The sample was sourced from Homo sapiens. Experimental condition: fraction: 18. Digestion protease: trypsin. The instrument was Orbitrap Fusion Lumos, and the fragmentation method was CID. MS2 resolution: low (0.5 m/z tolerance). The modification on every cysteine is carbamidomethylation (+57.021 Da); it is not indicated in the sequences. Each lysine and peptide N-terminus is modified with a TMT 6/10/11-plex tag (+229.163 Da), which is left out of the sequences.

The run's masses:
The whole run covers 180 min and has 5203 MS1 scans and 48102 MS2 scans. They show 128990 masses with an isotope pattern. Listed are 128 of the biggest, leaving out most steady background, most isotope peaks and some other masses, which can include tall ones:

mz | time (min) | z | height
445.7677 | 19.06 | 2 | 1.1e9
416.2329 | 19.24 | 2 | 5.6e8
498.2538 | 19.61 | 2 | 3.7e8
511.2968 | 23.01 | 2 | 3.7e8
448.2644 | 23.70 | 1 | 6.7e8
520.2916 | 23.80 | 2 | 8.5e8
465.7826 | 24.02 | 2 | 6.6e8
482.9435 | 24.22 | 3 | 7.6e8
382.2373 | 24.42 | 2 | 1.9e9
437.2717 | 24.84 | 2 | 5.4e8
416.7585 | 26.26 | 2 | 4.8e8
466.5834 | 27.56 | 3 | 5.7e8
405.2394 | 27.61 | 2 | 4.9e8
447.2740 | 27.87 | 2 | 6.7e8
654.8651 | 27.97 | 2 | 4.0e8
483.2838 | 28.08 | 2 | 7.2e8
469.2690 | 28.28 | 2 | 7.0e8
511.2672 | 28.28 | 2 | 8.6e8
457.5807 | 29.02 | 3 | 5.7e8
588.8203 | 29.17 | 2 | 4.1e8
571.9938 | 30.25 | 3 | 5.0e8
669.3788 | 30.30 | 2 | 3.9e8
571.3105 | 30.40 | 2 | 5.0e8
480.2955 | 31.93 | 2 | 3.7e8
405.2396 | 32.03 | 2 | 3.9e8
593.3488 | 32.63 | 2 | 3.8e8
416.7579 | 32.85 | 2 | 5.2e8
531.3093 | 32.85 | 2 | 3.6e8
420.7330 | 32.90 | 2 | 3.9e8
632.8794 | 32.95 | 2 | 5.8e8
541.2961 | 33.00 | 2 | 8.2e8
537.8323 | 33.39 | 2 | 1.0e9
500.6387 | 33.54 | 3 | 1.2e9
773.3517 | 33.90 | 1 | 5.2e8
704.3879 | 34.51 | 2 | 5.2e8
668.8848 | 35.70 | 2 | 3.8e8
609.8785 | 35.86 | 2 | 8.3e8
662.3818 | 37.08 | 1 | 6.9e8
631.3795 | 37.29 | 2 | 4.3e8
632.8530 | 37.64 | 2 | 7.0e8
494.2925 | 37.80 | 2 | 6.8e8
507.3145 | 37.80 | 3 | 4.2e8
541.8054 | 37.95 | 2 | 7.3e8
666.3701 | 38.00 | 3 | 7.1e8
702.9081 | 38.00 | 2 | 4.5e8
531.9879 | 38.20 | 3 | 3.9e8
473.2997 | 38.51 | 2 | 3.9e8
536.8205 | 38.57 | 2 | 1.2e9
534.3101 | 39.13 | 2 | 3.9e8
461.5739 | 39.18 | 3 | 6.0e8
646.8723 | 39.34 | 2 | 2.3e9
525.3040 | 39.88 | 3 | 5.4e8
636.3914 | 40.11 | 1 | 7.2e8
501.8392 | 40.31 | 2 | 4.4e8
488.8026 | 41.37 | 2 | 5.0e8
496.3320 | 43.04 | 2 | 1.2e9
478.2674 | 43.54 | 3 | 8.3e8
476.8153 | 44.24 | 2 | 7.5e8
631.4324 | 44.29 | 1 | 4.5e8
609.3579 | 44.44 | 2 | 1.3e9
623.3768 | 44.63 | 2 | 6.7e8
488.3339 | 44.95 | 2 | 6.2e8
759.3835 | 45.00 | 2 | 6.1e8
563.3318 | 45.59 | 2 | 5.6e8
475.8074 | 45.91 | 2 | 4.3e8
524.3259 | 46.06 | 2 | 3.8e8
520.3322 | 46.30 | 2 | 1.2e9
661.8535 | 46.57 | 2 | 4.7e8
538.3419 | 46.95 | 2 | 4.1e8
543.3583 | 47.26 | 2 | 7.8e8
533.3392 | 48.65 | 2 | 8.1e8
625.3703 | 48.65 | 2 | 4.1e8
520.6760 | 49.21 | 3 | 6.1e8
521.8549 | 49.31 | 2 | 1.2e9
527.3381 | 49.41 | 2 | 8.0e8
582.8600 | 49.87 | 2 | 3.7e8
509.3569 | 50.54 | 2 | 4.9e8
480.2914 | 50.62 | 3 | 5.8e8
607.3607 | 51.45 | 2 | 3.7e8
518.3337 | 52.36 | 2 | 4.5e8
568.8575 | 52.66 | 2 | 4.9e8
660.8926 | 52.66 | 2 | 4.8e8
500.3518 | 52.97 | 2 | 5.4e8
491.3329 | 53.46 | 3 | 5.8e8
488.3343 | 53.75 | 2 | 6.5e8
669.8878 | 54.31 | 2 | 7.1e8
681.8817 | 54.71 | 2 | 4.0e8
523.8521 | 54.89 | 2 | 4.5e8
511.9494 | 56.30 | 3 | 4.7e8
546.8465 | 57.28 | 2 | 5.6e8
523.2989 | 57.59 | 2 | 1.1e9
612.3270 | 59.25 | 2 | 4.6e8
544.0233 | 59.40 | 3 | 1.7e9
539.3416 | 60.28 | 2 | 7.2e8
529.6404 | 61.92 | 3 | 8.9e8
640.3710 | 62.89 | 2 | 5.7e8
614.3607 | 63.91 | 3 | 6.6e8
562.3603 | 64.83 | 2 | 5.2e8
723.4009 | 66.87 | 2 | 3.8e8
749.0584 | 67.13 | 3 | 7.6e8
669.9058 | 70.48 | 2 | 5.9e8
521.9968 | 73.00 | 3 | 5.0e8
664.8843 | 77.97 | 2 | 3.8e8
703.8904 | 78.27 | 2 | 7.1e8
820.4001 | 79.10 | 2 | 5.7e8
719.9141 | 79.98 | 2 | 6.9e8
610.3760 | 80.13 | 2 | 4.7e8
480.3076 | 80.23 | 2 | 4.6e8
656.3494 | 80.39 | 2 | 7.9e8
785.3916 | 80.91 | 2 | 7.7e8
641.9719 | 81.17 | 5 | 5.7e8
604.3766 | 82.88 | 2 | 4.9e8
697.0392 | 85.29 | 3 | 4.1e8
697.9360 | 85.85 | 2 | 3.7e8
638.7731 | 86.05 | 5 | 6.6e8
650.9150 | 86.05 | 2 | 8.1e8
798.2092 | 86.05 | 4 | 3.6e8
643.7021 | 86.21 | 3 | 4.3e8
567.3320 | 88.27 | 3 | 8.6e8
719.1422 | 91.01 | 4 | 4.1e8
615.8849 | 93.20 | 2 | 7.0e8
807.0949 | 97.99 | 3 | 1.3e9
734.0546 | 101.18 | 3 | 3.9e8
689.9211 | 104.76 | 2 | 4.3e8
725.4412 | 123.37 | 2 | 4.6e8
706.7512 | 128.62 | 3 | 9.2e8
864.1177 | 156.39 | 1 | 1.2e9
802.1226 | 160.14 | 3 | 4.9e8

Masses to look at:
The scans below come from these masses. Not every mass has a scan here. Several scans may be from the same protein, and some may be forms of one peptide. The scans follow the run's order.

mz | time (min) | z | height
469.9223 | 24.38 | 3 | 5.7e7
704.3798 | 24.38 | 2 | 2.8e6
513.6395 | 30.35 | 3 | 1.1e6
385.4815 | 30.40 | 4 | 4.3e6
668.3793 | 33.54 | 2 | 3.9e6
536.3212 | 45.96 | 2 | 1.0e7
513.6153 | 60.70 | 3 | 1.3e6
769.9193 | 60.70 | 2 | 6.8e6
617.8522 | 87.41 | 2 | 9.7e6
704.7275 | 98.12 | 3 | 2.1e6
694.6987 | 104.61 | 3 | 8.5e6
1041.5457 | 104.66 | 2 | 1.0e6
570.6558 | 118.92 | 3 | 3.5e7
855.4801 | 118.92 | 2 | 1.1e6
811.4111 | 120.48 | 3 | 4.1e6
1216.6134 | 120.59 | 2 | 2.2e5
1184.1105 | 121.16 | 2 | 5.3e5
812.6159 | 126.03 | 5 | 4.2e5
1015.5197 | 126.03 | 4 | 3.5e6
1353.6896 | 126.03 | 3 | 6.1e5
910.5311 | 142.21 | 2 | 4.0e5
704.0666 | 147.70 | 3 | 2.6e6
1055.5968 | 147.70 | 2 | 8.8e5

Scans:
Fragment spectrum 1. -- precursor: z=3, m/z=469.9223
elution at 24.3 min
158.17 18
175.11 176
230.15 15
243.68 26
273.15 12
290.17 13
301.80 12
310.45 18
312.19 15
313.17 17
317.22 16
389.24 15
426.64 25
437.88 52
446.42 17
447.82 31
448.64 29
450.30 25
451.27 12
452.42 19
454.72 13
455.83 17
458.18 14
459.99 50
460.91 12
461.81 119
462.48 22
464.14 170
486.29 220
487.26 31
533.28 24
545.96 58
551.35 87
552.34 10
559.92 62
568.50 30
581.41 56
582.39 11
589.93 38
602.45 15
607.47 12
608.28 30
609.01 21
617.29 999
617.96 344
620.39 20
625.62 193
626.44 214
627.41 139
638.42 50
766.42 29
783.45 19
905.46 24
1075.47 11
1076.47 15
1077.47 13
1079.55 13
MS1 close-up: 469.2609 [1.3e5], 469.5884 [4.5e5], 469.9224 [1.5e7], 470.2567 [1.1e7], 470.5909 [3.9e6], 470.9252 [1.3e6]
Top hit: SFSSQRPVDR (secure, 99%)
Protein: Protein PRRC2C (PRRC2C, Q9Y520)
Peak identities: 175.11 (y1+) | 486.29 (y4+) | 243.68 (y4++) | 551.35 (b3+) | 638.42 (b4+) | 766.42 (b5+) | 461.81 (b6++) | 559.92 (b8++) | 617.29 (b9++) | 533.28 (b3-H2O+) | 905.46 (b6-NH3+) | 608.28 (b9-H2O++) | 487.26 (y4+ isotope) | 552.34 (b3+ isotope)

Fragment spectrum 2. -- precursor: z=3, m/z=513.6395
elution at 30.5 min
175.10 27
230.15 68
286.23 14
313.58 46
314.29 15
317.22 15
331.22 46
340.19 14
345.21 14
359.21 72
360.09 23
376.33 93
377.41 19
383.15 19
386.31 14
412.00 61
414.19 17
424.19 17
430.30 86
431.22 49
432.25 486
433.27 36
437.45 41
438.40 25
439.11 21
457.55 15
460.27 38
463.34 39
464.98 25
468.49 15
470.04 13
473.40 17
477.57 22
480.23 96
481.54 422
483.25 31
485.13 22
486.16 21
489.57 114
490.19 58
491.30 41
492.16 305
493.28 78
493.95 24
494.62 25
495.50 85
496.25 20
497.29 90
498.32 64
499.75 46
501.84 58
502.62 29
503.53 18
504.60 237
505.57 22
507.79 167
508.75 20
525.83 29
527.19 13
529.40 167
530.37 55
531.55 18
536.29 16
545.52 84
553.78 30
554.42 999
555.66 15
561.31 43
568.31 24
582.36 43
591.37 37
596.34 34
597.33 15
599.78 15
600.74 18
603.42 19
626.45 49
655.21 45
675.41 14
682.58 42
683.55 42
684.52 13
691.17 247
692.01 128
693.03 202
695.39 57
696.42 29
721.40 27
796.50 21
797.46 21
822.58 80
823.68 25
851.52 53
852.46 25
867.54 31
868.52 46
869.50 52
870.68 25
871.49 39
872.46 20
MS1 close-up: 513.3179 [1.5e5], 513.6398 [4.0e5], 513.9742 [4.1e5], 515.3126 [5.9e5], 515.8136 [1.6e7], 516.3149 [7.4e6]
Top hit: SDERPVHIK (secure, 99%)
Protein: E3 ubiquitin-protein ligase TRIM33 (TRIM33, Q9UPN9)
Peak identities: 376.33 (y1+) | 489.57 (y2+) | 626.45 (y3+) | 822.58 (y5+) | 554.42 (y7++) | 432.25 (b2+) | 561.31 (b3+) | 545.52 (y7-H2O++) | 507.79 (parent-H2O+++) | 377.41 (y1+ isotope) | 433.27 (b2+ isotope) | 823.68 (y5+ isotope)

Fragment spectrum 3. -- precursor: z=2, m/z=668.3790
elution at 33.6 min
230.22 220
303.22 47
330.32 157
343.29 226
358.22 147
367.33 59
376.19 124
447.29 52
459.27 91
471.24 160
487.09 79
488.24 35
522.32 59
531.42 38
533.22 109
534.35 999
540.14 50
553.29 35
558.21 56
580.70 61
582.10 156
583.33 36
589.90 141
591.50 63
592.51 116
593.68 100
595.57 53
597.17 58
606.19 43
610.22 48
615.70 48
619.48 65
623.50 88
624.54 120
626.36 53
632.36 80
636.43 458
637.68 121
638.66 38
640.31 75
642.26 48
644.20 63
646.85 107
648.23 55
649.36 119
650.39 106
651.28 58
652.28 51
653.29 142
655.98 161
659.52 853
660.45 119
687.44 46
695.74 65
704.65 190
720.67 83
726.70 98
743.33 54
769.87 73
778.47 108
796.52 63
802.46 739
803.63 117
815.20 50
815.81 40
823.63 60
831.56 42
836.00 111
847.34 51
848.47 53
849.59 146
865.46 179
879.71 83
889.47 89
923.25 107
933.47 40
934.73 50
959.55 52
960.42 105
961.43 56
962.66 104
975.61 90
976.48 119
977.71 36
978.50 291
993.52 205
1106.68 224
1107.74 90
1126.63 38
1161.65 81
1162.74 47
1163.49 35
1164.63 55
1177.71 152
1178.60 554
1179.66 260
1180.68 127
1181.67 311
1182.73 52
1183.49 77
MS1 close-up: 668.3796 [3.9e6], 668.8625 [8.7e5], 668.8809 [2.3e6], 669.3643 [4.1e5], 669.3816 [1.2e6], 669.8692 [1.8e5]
Top hit: LQSEDSAK (secure, 99%)
Protein: Tyrosine-protein kinase BAZ1B (BAZ1B, Q9UIG0)
Peak identities: 376.19 (y1+) | 447.29 (y2+) | 534.35 (y3+) | 649.36 (y4+) | 778.47 (y5+) | 865.46 (y6+) | 993.52 (y7+) | 343.29 (b1+) | 471.24 (b2+) | 687.44 (b4+) | 802.46 (b5+) | 889.47 (b6+) | 960.42 (b7+) | 358.22 (y1-H2O+) | 632.36 (y4-NH3+) | 848.47 (y6-NH3+) | 976.48 (y7-NH3+) | 659.52 (parent-H2O++) | 803.63 (b5+ isotope) | 961.43 (b7+ isotope)

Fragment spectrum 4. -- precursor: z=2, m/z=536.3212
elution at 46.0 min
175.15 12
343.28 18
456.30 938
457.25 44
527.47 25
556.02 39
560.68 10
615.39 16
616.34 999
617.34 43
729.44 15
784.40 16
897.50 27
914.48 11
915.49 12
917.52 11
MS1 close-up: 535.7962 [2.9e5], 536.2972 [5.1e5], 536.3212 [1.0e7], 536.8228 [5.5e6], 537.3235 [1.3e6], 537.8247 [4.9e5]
Top hit: LASDPALR (probable, 95%)
Protein: Bcl-2-like protein 12 (BCL2L12, Q9HB09)
Peak identities: 175.15 (y1+) | 456.30 (y4+) | 343.28 (b1+) | 616.34 (b4+) | 784.40 (b6+) | 897.50 (b7+) | 527.47 (parent-H2O++) | 457.25 (y4+ isotope) | 617.34 (b4+ isotope)

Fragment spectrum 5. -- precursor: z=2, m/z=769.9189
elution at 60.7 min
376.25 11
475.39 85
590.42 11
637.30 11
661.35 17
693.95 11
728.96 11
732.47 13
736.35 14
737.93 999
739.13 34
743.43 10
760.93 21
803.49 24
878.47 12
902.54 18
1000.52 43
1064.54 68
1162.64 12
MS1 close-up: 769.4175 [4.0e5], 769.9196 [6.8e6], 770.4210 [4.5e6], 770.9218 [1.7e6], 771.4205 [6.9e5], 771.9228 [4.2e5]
Top hit: M[Oxidation]MEVAAADVK (probable, 95%) or MM[Oxidation]EVAAADVK (outside chance, 5%)
Protein: Cytosolic non-specific dipeptidase (CNDP2, Q96KP4)
Peak identities under the best match: 376.25 (y1+) | 475.39 (y2+) | 590.42 (y3+) | 803.49 (y6+) | 637.30 (b3+) | 736.35 (b4+) | 878.47 (b6+) | 1064.54 (b8+) | 760.93 (parent-H2O++)

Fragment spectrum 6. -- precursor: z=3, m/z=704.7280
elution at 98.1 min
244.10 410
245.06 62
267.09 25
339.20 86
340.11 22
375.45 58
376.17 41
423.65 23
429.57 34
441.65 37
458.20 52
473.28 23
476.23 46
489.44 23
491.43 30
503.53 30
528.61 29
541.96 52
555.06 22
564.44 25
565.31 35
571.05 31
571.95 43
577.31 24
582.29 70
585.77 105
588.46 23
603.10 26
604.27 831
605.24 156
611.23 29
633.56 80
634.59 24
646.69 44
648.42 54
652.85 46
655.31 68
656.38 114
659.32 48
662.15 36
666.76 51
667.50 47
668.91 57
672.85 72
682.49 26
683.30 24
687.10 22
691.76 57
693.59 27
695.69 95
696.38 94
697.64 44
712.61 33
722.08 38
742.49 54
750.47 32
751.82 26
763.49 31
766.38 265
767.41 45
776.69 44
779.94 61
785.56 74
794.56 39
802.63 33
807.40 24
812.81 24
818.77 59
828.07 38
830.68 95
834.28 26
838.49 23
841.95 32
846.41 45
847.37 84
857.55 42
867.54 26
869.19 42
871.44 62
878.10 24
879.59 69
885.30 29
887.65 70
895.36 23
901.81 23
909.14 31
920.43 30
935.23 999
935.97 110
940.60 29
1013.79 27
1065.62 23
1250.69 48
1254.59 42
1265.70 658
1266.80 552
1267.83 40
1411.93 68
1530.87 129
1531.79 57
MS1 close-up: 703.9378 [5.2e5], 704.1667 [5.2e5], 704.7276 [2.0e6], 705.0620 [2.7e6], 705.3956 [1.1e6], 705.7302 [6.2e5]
Top hit: DLPPPPPPPQPPAPIQPQ (probable, 90%)
Protein: Protein PRRC2C (PRRC2C, Q9Y520)
Peak identities: 244.10 (y2+) | 582.29 (y5+) | 750.47 (y7+) | 847.37 (y8+) | 458.20 (b2+) | 846.41 (b6+) | 1265.70 (b10+) | 633.56 (b10++) | 1530.87 (b13+) | 766.38 (b13++) | 935.23 (b16++) | 565.31 (y5-NH3+) | 1266.80 (b10+ isotope) | 1531.79 (b13+ isotope)

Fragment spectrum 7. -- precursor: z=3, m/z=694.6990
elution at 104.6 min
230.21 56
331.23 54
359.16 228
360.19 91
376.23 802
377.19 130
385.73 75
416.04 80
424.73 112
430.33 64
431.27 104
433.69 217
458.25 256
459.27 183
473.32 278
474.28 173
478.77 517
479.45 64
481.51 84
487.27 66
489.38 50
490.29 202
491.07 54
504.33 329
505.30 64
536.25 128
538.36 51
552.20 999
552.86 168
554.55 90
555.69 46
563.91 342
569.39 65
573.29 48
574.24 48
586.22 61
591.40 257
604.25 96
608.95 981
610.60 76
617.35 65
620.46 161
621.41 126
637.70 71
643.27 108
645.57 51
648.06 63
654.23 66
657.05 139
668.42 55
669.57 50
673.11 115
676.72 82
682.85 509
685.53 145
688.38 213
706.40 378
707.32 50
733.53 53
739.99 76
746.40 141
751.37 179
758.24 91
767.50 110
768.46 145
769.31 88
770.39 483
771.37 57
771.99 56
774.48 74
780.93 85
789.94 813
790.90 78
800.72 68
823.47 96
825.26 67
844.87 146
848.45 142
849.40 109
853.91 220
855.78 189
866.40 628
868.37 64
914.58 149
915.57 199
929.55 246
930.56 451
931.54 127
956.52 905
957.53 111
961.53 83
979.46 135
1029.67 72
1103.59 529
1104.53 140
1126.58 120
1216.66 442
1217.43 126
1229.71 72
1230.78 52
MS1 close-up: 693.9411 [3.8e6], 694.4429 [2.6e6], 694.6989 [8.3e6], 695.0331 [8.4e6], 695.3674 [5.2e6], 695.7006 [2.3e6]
Top hit: QGQNLWFLCDSQK (secure, 99%)
Protein: Tyrosine-protein kinase BAZ1B (BAZ1B, Q9UIG0)
Peak identities: 376.23 (y1+) | 504.33 (y2+) | 591.40 (y3+) | 706.40 (y4+) | 866.40 (y5+) | 433.69 (y5++) | 979.46 (y6+) | 490.29 (y6++) | 1126.58 (y7+) | 563.91 (y7++) | 657.05 (y8++) | 956.52 (b6+) | 478.77 (b6++) | 1103.59 (b7+) | 552.20 (b7++) | 1216.66 (b8+) | 608.95 (b8++) | 746.40 (b10++) | 789.94 (b11++) | 487.27 (y2-NH3+) | 573.29 (y3-H2O+) | 688.38 (y4-H2O+) | 848.45 (y5-H2O+) | 961.53 (y6-H2O+) | 780.93 (b11-H2O++) | 844.87 (b12-H2O++) | 770.39 (b5+ or y10++) | 853.91 (b12++ or y12-H2O++) | 377.19 (y1+ isotope) | 505.30 (y2+ isotope) | 707.32 (y4+ isotope) | 957.53 (b6+ isotope) | 1104.53 (b7+ isotope)

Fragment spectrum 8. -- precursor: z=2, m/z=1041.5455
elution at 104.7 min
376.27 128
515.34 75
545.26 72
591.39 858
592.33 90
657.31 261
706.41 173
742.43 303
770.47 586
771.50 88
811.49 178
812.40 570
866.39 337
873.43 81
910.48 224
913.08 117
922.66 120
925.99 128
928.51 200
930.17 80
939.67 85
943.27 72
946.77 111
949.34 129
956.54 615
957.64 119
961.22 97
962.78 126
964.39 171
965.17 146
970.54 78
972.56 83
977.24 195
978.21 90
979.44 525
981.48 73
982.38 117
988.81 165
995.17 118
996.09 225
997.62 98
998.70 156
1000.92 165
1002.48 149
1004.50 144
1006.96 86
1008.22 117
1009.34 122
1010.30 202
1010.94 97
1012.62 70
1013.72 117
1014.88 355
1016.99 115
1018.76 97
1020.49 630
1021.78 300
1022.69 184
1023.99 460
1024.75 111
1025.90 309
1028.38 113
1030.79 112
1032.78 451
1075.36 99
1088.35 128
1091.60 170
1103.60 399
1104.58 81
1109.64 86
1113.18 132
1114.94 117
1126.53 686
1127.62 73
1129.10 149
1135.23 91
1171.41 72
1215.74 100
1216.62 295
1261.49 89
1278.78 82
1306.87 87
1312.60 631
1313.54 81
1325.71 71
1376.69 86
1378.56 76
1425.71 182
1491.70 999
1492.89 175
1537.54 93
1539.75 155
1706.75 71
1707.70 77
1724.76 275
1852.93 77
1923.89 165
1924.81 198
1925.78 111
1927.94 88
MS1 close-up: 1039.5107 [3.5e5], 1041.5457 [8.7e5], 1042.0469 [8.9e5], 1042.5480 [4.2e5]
The same neutral mass as scan 7, in a different charge state and at about the same time. Shared peaks include scan 7's b7+, b8+, y1+, y3+, y4+, y5+, y6+ and y7+.
Top hit: QGQNLWFLCDSQK (secure, 99%)
Protein: Tyrosine-protein kinase BAZ1B (BAZ1B, Q9UIG0)
Peak identities: 376.27 (y1+) | 591.39 (y3+) | 706.41 (y4+) | 866.39 (y5+) | 979.44 (y6+) | 1126.53 (y7+) | 1312.60 (y8+) | 1425.71 (y9+) | 1539.75 (y10+) | 1724.76 (y12+) | 657.31 (b4+) | 956.54 (b6+) | 1103.60 (b7+) | 1216.62 (b8+) | 1376.69 (b9+) | 1491.70 (b10+) | 1706.75 (b12+) | 515.34 (a3+) | 742.43 (a5+) | 928.51 (a6+) | 770.47 (b5+ or y10++) | 1032.78 (parent-H2O++) | 592.33 (y3+ isotope) | 957.64 (b6+ isotope) | 1104.58 (b7+ isotope) | 1127.62 (y7+ isotope) | 1313.54 (y8+ isotope) | 1492.89 (b10+ isotope)

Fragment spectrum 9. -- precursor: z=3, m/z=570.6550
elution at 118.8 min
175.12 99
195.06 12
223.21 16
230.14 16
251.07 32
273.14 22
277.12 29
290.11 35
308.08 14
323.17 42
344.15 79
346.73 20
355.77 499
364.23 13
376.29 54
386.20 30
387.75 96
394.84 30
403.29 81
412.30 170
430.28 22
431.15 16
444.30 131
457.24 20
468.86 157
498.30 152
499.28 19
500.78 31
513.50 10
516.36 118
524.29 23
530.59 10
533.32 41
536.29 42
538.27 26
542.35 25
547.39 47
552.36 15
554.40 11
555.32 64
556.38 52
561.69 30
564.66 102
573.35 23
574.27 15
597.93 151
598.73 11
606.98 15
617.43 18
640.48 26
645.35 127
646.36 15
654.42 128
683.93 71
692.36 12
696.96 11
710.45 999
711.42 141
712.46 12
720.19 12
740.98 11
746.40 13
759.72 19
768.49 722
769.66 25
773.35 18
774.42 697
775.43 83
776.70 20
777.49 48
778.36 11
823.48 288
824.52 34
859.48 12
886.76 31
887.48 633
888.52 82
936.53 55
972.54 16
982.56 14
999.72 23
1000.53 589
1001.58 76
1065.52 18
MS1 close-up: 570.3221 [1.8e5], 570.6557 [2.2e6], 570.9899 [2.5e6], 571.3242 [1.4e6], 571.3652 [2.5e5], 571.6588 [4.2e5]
Top hit: NPGFEIIHGLLDR (secure, 99%)
Protein: Phenylalanine--tRNA ligase beta subunit (FARSB, Q9NSD9)
Peak identities: 175.12 (y1+) | 290.11 (y2+) | 403.29 (y3+) | 516.36 (y4+) | 573.35 (y5+) | 710.45 (y6+) | 355.77 (y6++) | 823.48 (y7+) | 412.30 (y7++) | 936.53 (y8+) | 468.86 (y8++) | 533.32 (y9++) | 683.93 (y12++) | 344.15 (b1+) | 498.30 (b3+) | 645.35 (b4+) | 774.42 (b5+) | 387.75 (b5++) | 887.48 (b6+) | 444.30 (b6++) | 1000.53 (b7+) | 500.78 (b7++) | 654.42 (b10++) | 768.49 (b12++) | 273.14 (y2-NH3+) | 386.20 (y3-NH3+) | 555.32 (y5-H2O+) | 524.29 (y9-H2O++) | 597.93 (b9++ or y10-H2O++) | 564.66 (parent-H2O+++) | 499.28 (b3+ isotope) | 646.36 (b4+ isotope) | 711.42 (y6+ isotope) | 775.43 (b5+ isotope) | 824.52 (y7+ isotope) | 888.52 (b6+ isotope) | 1001.58 (b7+ isotope)

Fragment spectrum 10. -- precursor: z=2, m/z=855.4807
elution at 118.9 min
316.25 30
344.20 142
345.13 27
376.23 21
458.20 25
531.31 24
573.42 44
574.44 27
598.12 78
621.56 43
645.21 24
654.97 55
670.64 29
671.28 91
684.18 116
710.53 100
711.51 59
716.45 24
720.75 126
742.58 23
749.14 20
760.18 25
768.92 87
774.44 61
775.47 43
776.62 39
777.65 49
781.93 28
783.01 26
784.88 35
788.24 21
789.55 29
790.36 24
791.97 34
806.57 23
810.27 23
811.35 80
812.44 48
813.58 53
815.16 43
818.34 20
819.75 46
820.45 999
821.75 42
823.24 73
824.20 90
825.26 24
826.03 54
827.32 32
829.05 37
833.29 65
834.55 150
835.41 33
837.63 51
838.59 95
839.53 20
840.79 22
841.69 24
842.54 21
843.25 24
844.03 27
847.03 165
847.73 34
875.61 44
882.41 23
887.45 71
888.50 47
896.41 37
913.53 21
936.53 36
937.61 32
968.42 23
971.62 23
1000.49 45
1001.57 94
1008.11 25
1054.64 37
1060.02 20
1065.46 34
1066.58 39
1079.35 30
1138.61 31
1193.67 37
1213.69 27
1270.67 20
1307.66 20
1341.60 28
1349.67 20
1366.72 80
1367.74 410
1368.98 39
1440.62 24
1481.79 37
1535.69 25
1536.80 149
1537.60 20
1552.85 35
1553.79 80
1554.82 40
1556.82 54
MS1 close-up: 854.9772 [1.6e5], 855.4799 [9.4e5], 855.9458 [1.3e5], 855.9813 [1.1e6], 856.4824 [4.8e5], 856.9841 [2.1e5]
The same neutral mass as scan 9, at another charge and at about the same time. Shared peaks include scan 9's b5+, b6+, b7+, b12++, y5+, y6+, y8+ and y12++.
Top hit: NPGFEIIHGLLDR (secure, 99%)
Protein: Phenylalanine--tRNA ligase beta subunit (FARSB, Q9NSD9)
Peak identities: 573.42 (y5+) | 710.53 (y6+) | 936.53 (y8+) | 1366.72 (y12+) | 684.18 (y12++) | 344.20 (b1+) | 774.44 (b5+) | 887.45 (b6+) | 1000.49 (b7+) | 1307.66 (b10+) | 768.92 (b12++) | 1349.67 (y12-NH3+) | 316.25 (a1+) | 711.51 (y6+ isotope) | 888.50 (b6+ isotope)

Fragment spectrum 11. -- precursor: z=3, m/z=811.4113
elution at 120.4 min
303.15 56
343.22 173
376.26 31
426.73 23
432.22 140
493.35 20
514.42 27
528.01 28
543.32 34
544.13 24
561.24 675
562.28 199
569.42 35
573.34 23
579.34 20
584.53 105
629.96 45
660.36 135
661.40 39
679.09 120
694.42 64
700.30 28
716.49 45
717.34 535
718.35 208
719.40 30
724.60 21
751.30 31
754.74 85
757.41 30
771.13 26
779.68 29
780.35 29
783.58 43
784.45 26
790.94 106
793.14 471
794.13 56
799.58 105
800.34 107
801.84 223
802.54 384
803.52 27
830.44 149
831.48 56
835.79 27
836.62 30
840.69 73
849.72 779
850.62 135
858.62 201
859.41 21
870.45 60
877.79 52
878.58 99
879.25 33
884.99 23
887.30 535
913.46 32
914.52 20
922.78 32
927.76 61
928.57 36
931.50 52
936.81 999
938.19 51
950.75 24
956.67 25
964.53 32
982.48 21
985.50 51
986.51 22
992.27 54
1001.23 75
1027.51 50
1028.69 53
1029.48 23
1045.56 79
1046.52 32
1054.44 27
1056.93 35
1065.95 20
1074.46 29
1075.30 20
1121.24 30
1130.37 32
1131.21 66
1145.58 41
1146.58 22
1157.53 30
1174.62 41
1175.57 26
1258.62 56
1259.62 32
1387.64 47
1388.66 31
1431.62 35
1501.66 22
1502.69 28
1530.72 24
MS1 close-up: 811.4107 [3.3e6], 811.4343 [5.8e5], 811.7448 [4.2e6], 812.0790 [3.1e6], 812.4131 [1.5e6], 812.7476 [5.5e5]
Top hit: IPETSLDCLENTLGVEEQR (secure, 99%)
Protein: Dynamin-binding protein (DNMBP, Q6XZF7)
Peak identities: 303.15 (y2+) | 432.22 (y3+) | 561.24 (y4+) | 660.36 (y5+) | 717.34 (y6+) | 830.44 (y7+) | 931.50 (y8+) | 1174.62 (y10+) | 343.22 (b1+) | 569.42 (b3+) | 757.41 (b5+) | 870.45 (b6+) | 985.50 (b7+) | 1145.58 (b8+) | 1258.62 (b9+) | 1387.64 (b10+) | 1501.66 (b11+) | 801.84 (b12++) | 858.62 (b13++) | 887.30 (b14++) | 936.81 (b15++) | 700.30 (y6-NH3+) | 913.46 (y8-H2O+) | 793.14 (b12-H2O++) | 849.72 (b13-H2O++) | 562.28 (y4+ isotope) | 661.40 (y5+ isotope) | 718.35 (y6+ isotope) | 831.48 (y7+ isotope) | 914.52 (y8-H2O+ isotope) | 986.51 (b7+ isotope) | 1146.58 (b8+ isotope) | 1175.57 (y10+ isotope) | 1259.62 (b9+ isotope) | 1388.66 (b10+ isotope)

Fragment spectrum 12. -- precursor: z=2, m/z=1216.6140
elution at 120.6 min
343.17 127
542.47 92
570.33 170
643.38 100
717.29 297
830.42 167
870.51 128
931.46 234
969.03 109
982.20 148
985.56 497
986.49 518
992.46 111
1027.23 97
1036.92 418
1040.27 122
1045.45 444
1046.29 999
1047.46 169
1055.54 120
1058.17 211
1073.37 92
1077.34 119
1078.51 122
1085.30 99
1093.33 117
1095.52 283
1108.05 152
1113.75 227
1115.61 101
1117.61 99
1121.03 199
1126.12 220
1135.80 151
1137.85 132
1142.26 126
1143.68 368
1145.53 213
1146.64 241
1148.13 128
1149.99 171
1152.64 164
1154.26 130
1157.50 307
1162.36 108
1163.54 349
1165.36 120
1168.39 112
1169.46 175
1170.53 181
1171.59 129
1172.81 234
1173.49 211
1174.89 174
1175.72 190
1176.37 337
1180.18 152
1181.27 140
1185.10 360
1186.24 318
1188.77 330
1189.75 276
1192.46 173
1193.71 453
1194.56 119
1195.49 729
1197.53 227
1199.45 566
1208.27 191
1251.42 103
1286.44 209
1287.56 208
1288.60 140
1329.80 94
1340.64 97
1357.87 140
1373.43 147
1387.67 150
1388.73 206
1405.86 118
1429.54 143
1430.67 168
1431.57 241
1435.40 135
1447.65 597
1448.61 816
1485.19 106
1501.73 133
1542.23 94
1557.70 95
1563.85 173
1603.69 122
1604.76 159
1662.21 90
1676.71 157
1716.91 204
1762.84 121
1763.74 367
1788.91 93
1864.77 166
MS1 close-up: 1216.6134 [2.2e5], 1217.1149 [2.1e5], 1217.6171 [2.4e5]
The same neutral mass as scan 11, in a different charge state and at about the same time. Shared peaks include scan 11's b6+, b7+, b8+, b10+, b11+, y6+, y7+ and y8+.
Top hit: IPETSLDCLENTLGVEEQR (secure, 99%)
Protein: Dynamin-binding protein (DNMBP, Q6XZF7)
Peak identities: 717.29 (y6+) | 830.42 (y7+) | 931.46 (y8+) | 1045.45 (y9+) | 1447.65 (y12+) | 1762.84 (y15+) | 343.17 (b1+) | 870.51 (b6+) | 985.56 (b7+) | 1145.53 (b8+) | 1387.67 (b10+) | 1501.73 (b11+) | 1157.50 (y10-NH3+) | 1430.67 (y12-NH3+) | 1117.61 (a8+)

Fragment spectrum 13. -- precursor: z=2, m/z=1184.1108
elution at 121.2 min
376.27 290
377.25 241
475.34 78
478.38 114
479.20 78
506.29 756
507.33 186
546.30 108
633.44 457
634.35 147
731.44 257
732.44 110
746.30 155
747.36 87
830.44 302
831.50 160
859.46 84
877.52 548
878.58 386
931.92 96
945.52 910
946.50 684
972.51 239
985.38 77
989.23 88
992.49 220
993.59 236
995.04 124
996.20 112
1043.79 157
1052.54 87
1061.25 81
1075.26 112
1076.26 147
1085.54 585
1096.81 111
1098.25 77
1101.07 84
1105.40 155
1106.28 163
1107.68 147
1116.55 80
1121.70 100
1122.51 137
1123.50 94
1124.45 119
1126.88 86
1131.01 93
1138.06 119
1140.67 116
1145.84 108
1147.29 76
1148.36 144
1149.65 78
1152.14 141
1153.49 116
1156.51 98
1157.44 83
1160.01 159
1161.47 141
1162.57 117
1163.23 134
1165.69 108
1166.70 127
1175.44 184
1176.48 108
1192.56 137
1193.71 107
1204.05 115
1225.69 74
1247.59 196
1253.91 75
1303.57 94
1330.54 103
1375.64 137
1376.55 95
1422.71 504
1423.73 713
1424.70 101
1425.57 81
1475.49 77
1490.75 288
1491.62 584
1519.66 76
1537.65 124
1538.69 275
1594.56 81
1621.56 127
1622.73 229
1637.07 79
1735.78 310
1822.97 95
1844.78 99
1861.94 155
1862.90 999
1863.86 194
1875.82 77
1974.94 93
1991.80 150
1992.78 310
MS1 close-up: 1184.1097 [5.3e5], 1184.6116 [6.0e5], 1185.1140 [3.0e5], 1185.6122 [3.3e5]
Top hit: FEPQVDTEAEDMISAVK (secure, 99%)
Protein: Tyrosine-protein kinase BAZ1B (BAZ1B, Q9UIG0)
Peak identities: 376.27 (y1+) | 475.34 (y2+) | 546.30 (y3+) | 633.44 (y4+) | 877.52 (y6+) | 992.49 (y7+) | 1121.70 (y8+) | 1192.56 (y9+) | 1422.71 (y11+) | 1537.65 (y12+) | 1861.94 (y15+) | 377.25 (b1+) | 506.29 (b2+) | 731.44 (b4+) | 830.44 (b5+) | 945.52 (b6+) | 1375.64 (b10+) | 1490.75 (b11+) | 1519.66 (y12-H2O+) | 1875.82 (b15-NH3+) | 1974.94 (b16-NH3+) | 478.38 (a2+) | 507.33 (b2+ isotope) | 634.35 (y4+ isotope) | 732.44 (b4+ isotope) | 831.50 (b5+ isotope) | 878.58 (y6+ isotope) | 946.50 (b6+ isotope) | 1193.71 (y9+ isotope) | 1376.55 (b10+ isotope)

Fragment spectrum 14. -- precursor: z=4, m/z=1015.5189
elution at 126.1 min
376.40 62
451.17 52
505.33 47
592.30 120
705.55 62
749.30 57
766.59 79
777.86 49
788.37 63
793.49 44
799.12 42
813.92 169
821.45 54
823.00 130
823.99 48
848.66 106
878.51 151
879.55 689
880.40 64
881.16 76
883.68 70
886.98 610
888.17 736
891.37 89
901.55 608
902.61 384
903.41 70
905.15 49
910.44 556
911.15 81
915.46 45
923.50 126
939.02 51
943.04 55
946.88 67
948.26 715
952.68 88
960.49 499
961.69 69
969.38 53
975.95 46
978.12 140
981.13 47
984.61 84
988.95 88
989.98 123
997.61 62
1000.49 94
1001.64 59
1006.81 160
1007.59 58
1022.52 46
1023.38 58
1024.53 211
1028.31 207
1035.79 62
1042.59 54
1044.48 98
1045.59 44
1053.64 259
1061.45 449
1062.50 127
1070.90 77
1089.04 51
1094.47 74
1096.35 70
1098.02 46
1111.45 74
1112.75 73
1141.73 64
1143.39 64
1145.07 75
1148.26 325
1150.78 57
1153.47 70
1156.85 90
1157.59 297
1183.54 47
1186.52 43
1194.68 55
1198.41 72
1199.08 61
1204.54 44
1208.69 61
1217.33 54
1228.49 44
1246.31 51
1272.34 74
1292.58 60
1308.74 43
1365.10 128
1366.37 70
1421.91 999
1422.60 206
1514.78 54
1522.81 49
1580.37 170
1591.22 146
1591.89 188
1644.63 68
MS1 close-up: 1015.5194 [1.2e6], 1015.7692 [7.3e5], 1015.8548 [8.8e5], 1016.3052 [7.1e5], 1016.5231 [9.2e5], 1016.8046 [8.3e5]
Top hit: NGQESGLEIGTDTIQFGAPASNGNENEVVPVLSEK (probable, 90%)
Protein: Protein PRRC2C (PRRC2C, Q9Y520)
Peak identities: 376.40 (y1+) | 505.33 (y2+) | 592.30 (y3+) | 705.55 (y4+) | 901.55 (y6+) | 1000.49 (y7+) | 1006.81 (y17++) | 915.46 (b7+) | 1044.48 (b8+) | 1157.59 (b9+) | 823.00 (b14++) | 886.98 (b15++) | 960.49 (b16++) | 988.95 (b17++) | 1024.53 (b18++) | 1514.78 (b13-NH3+) | 902.61 (y6+ isotope) | 1001.64 (y7+ isotope) | 1045.59 (b8+ isotope)

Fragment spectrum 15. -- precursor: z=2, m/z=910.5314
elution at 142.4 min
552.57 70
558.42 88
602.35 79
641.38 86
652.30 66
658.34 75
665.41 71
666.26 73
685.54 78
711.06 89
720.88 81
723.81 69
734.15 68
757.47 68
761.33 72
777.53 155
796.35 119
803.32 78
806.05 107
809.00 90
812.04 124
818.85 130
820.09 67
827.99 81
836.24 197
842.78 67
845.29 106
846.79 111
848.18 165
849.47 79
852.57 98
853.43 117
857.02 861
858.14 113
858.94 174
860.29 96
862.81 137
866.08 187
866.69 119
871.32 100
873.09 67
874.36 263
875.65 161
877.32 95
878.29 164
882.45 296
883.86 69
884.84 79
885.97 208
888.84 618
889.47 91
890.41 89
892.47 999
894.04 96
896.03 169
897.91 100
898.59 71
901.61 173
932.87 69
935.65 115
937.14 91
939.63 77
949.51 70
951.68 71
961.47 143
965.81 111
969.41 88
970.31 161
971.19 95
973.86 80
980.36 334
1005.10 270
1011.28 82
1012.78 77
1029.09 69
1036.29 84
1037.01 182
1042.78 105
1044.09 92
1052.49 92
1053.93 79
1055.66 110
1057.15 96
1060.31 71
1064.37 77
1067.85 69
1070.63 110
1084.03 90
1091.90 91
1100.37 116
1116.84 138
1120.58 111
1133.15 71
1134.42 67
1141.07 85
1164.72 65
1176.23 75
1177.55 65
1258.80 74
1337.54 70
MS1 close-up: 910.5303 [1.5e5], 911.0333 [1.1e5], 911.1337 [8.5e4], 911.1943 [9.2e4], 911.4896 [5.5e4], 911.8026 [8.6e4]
Top hit: not identified

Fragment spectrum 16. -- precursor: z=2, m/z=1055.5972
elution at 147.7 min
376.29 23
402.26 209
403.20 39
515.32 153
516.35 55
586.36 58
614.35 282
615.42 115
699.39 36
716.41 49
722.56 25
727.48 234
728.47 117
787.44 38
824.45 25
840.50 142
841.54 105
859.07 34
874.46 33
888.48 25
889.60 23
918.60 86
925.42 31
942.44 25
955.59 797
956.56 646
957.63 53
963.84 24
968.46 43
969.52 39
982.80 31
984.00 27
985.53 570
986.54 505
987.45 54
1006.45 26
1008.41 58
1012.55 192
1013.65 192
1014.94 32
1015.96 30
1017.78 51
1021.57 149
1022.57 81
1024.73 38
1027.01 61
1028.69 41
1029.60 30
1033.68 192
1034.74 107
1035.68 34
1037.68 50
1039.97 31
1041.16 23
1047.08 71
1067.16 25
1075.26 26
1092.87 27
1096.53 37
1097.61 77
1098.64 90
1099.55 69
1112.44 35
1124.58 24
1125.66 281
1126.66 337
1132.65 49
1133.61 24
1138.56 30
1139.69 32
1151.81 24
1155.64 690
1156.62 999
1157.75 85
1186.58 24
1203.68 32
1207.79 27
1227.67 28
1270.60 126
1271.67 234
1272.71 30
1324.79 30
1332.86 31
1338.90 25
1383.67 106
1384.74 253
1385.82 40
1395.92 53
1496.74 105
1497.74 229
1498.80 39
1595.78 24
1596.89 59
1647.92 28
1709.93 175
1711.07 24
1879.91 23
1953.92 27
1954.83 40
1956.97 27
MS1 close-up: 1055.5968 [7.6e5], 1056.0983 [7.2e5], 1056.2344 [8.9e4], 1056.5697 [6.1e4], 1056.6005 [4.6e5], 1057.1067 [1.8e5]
Top hit: GDLVILDGIPTAGWLQGR (secure, 99%)
Protein: Dynamin-binding protein (DNMBP, Q6XZF7)
Peak identities: 716.41 (y6+) | 787.44 (y7+) | 888.48 (y8+) | 985.53 (y9+) | 1098.64 (y10+) | 1155.64 (y11+) | 1270.60 (y12+) | 1383.67 (y13+) | 1496.74 (y14+) | 402.26 (b2+) | 515.32 (b3+) | 614.35 (b4+) | 727.48 (b5+) | 840.50 (b6+) | 955.59 (b7+) | 1012.55 (b8+) | 1125.66 (b9+) | 968.46 (y9-NH3+) | 1138.56 (y11-NH3+) | 586.36 (a4+) | 403.20 (b2+ isotope) | 516.35 (b3+ isotope) | 615.42 (b4+ isotope) | 728.47 (b5+ isotope) | 1099.55 (y10+ isotope)

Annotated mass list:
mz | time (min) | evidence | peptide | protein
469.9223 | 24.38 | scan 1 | SFSSQRPVDR | PRRC2C
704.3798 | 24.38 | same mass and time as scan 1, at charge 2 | SFSSQRPVDR | PRRC2C
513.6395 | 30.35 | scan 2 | SDERPVHIK | TRIM33
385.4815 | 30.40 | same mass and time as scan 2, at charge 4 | SDERPVHIK | TRIM33
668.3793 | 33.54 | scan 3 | LQSEDSAK | BAZ1B
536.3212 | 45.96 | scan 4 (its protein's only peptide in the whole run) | LASDPALR | BCL2L12 (rests on one peptide)
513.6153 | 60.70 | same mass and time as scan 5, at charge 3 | M[Oxidation]MEVAAADVK (site uncertain) | CNDP2
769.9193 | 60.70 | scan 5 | M[Oxidation]MEVAAADVK (site uncertain) | CNDP2
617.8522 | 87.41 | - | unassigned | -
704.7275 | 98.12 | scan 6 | DLPPPPPPPQPPAPIQPQ | PRRC2C
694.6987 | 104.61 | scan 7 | QGQNLWFLCDSQK | BAZ1B
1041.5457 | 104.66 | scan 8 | QGQNLWFLCDSQK | BAZ1B
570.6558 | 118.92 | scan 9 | NPGFEIIHGLLDR | FARSB
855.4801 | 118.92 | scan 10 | NPGFEIIHGLLDR | FARSB
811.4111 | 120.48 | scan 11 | IPETSLDCLENTLGVEEQR | DNMBP
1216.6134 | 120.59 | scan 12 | IPETSLDCLENTLGVEEQR | DNMBP
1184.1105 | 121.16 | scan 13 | FEPQVDTEAEDMISAVK | BAZ1B
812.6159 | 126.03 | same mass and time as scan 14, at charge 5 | NGQESGLEIGTDTIQFGAPASNGNENEVVPVLSEK | PRRC2C
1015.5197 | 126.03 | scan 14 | NGQESGLEIGTDTIQFGAPASNGNENEVVPVLSEK | PRRC2C
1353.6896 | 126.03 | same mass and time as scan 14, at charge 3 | NGQESGLEIGTDTIQFGAPASNGNENEVVPVLSEK | PRRC2C
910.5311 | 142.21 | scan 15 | unassigned | -
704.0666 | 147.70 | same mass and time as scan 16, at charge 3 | GDLVILDGIPTAGWLQGR | DNMBP
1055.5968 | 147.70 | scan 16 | GDLVILDGIPTAGWLQGR | DNMBP

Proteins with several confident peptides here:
- Scans 1, 6 and 14: 3 peptides of Protein PRRC2C (PRRC2C, Q9Y520). These scans cover residues 1057-1074, 1542-1551 and 2041-2075 of its 2896 residues.
- Scans 3, 7, 8 and 13: 3 peptides of Tyrosine-protein kinase BAZ1B (BAZ1B, Q9UIG0). These scans cover residues 827-843, 986-998 and 1122-1129 of its 1483 residues.
- Scans 11, 12 and 16: 2 peptides of Dynamin-binding protein (DNMBP, Q6XZF7). These scans cover residues 90-107 and 320-338 of its 1577 residues.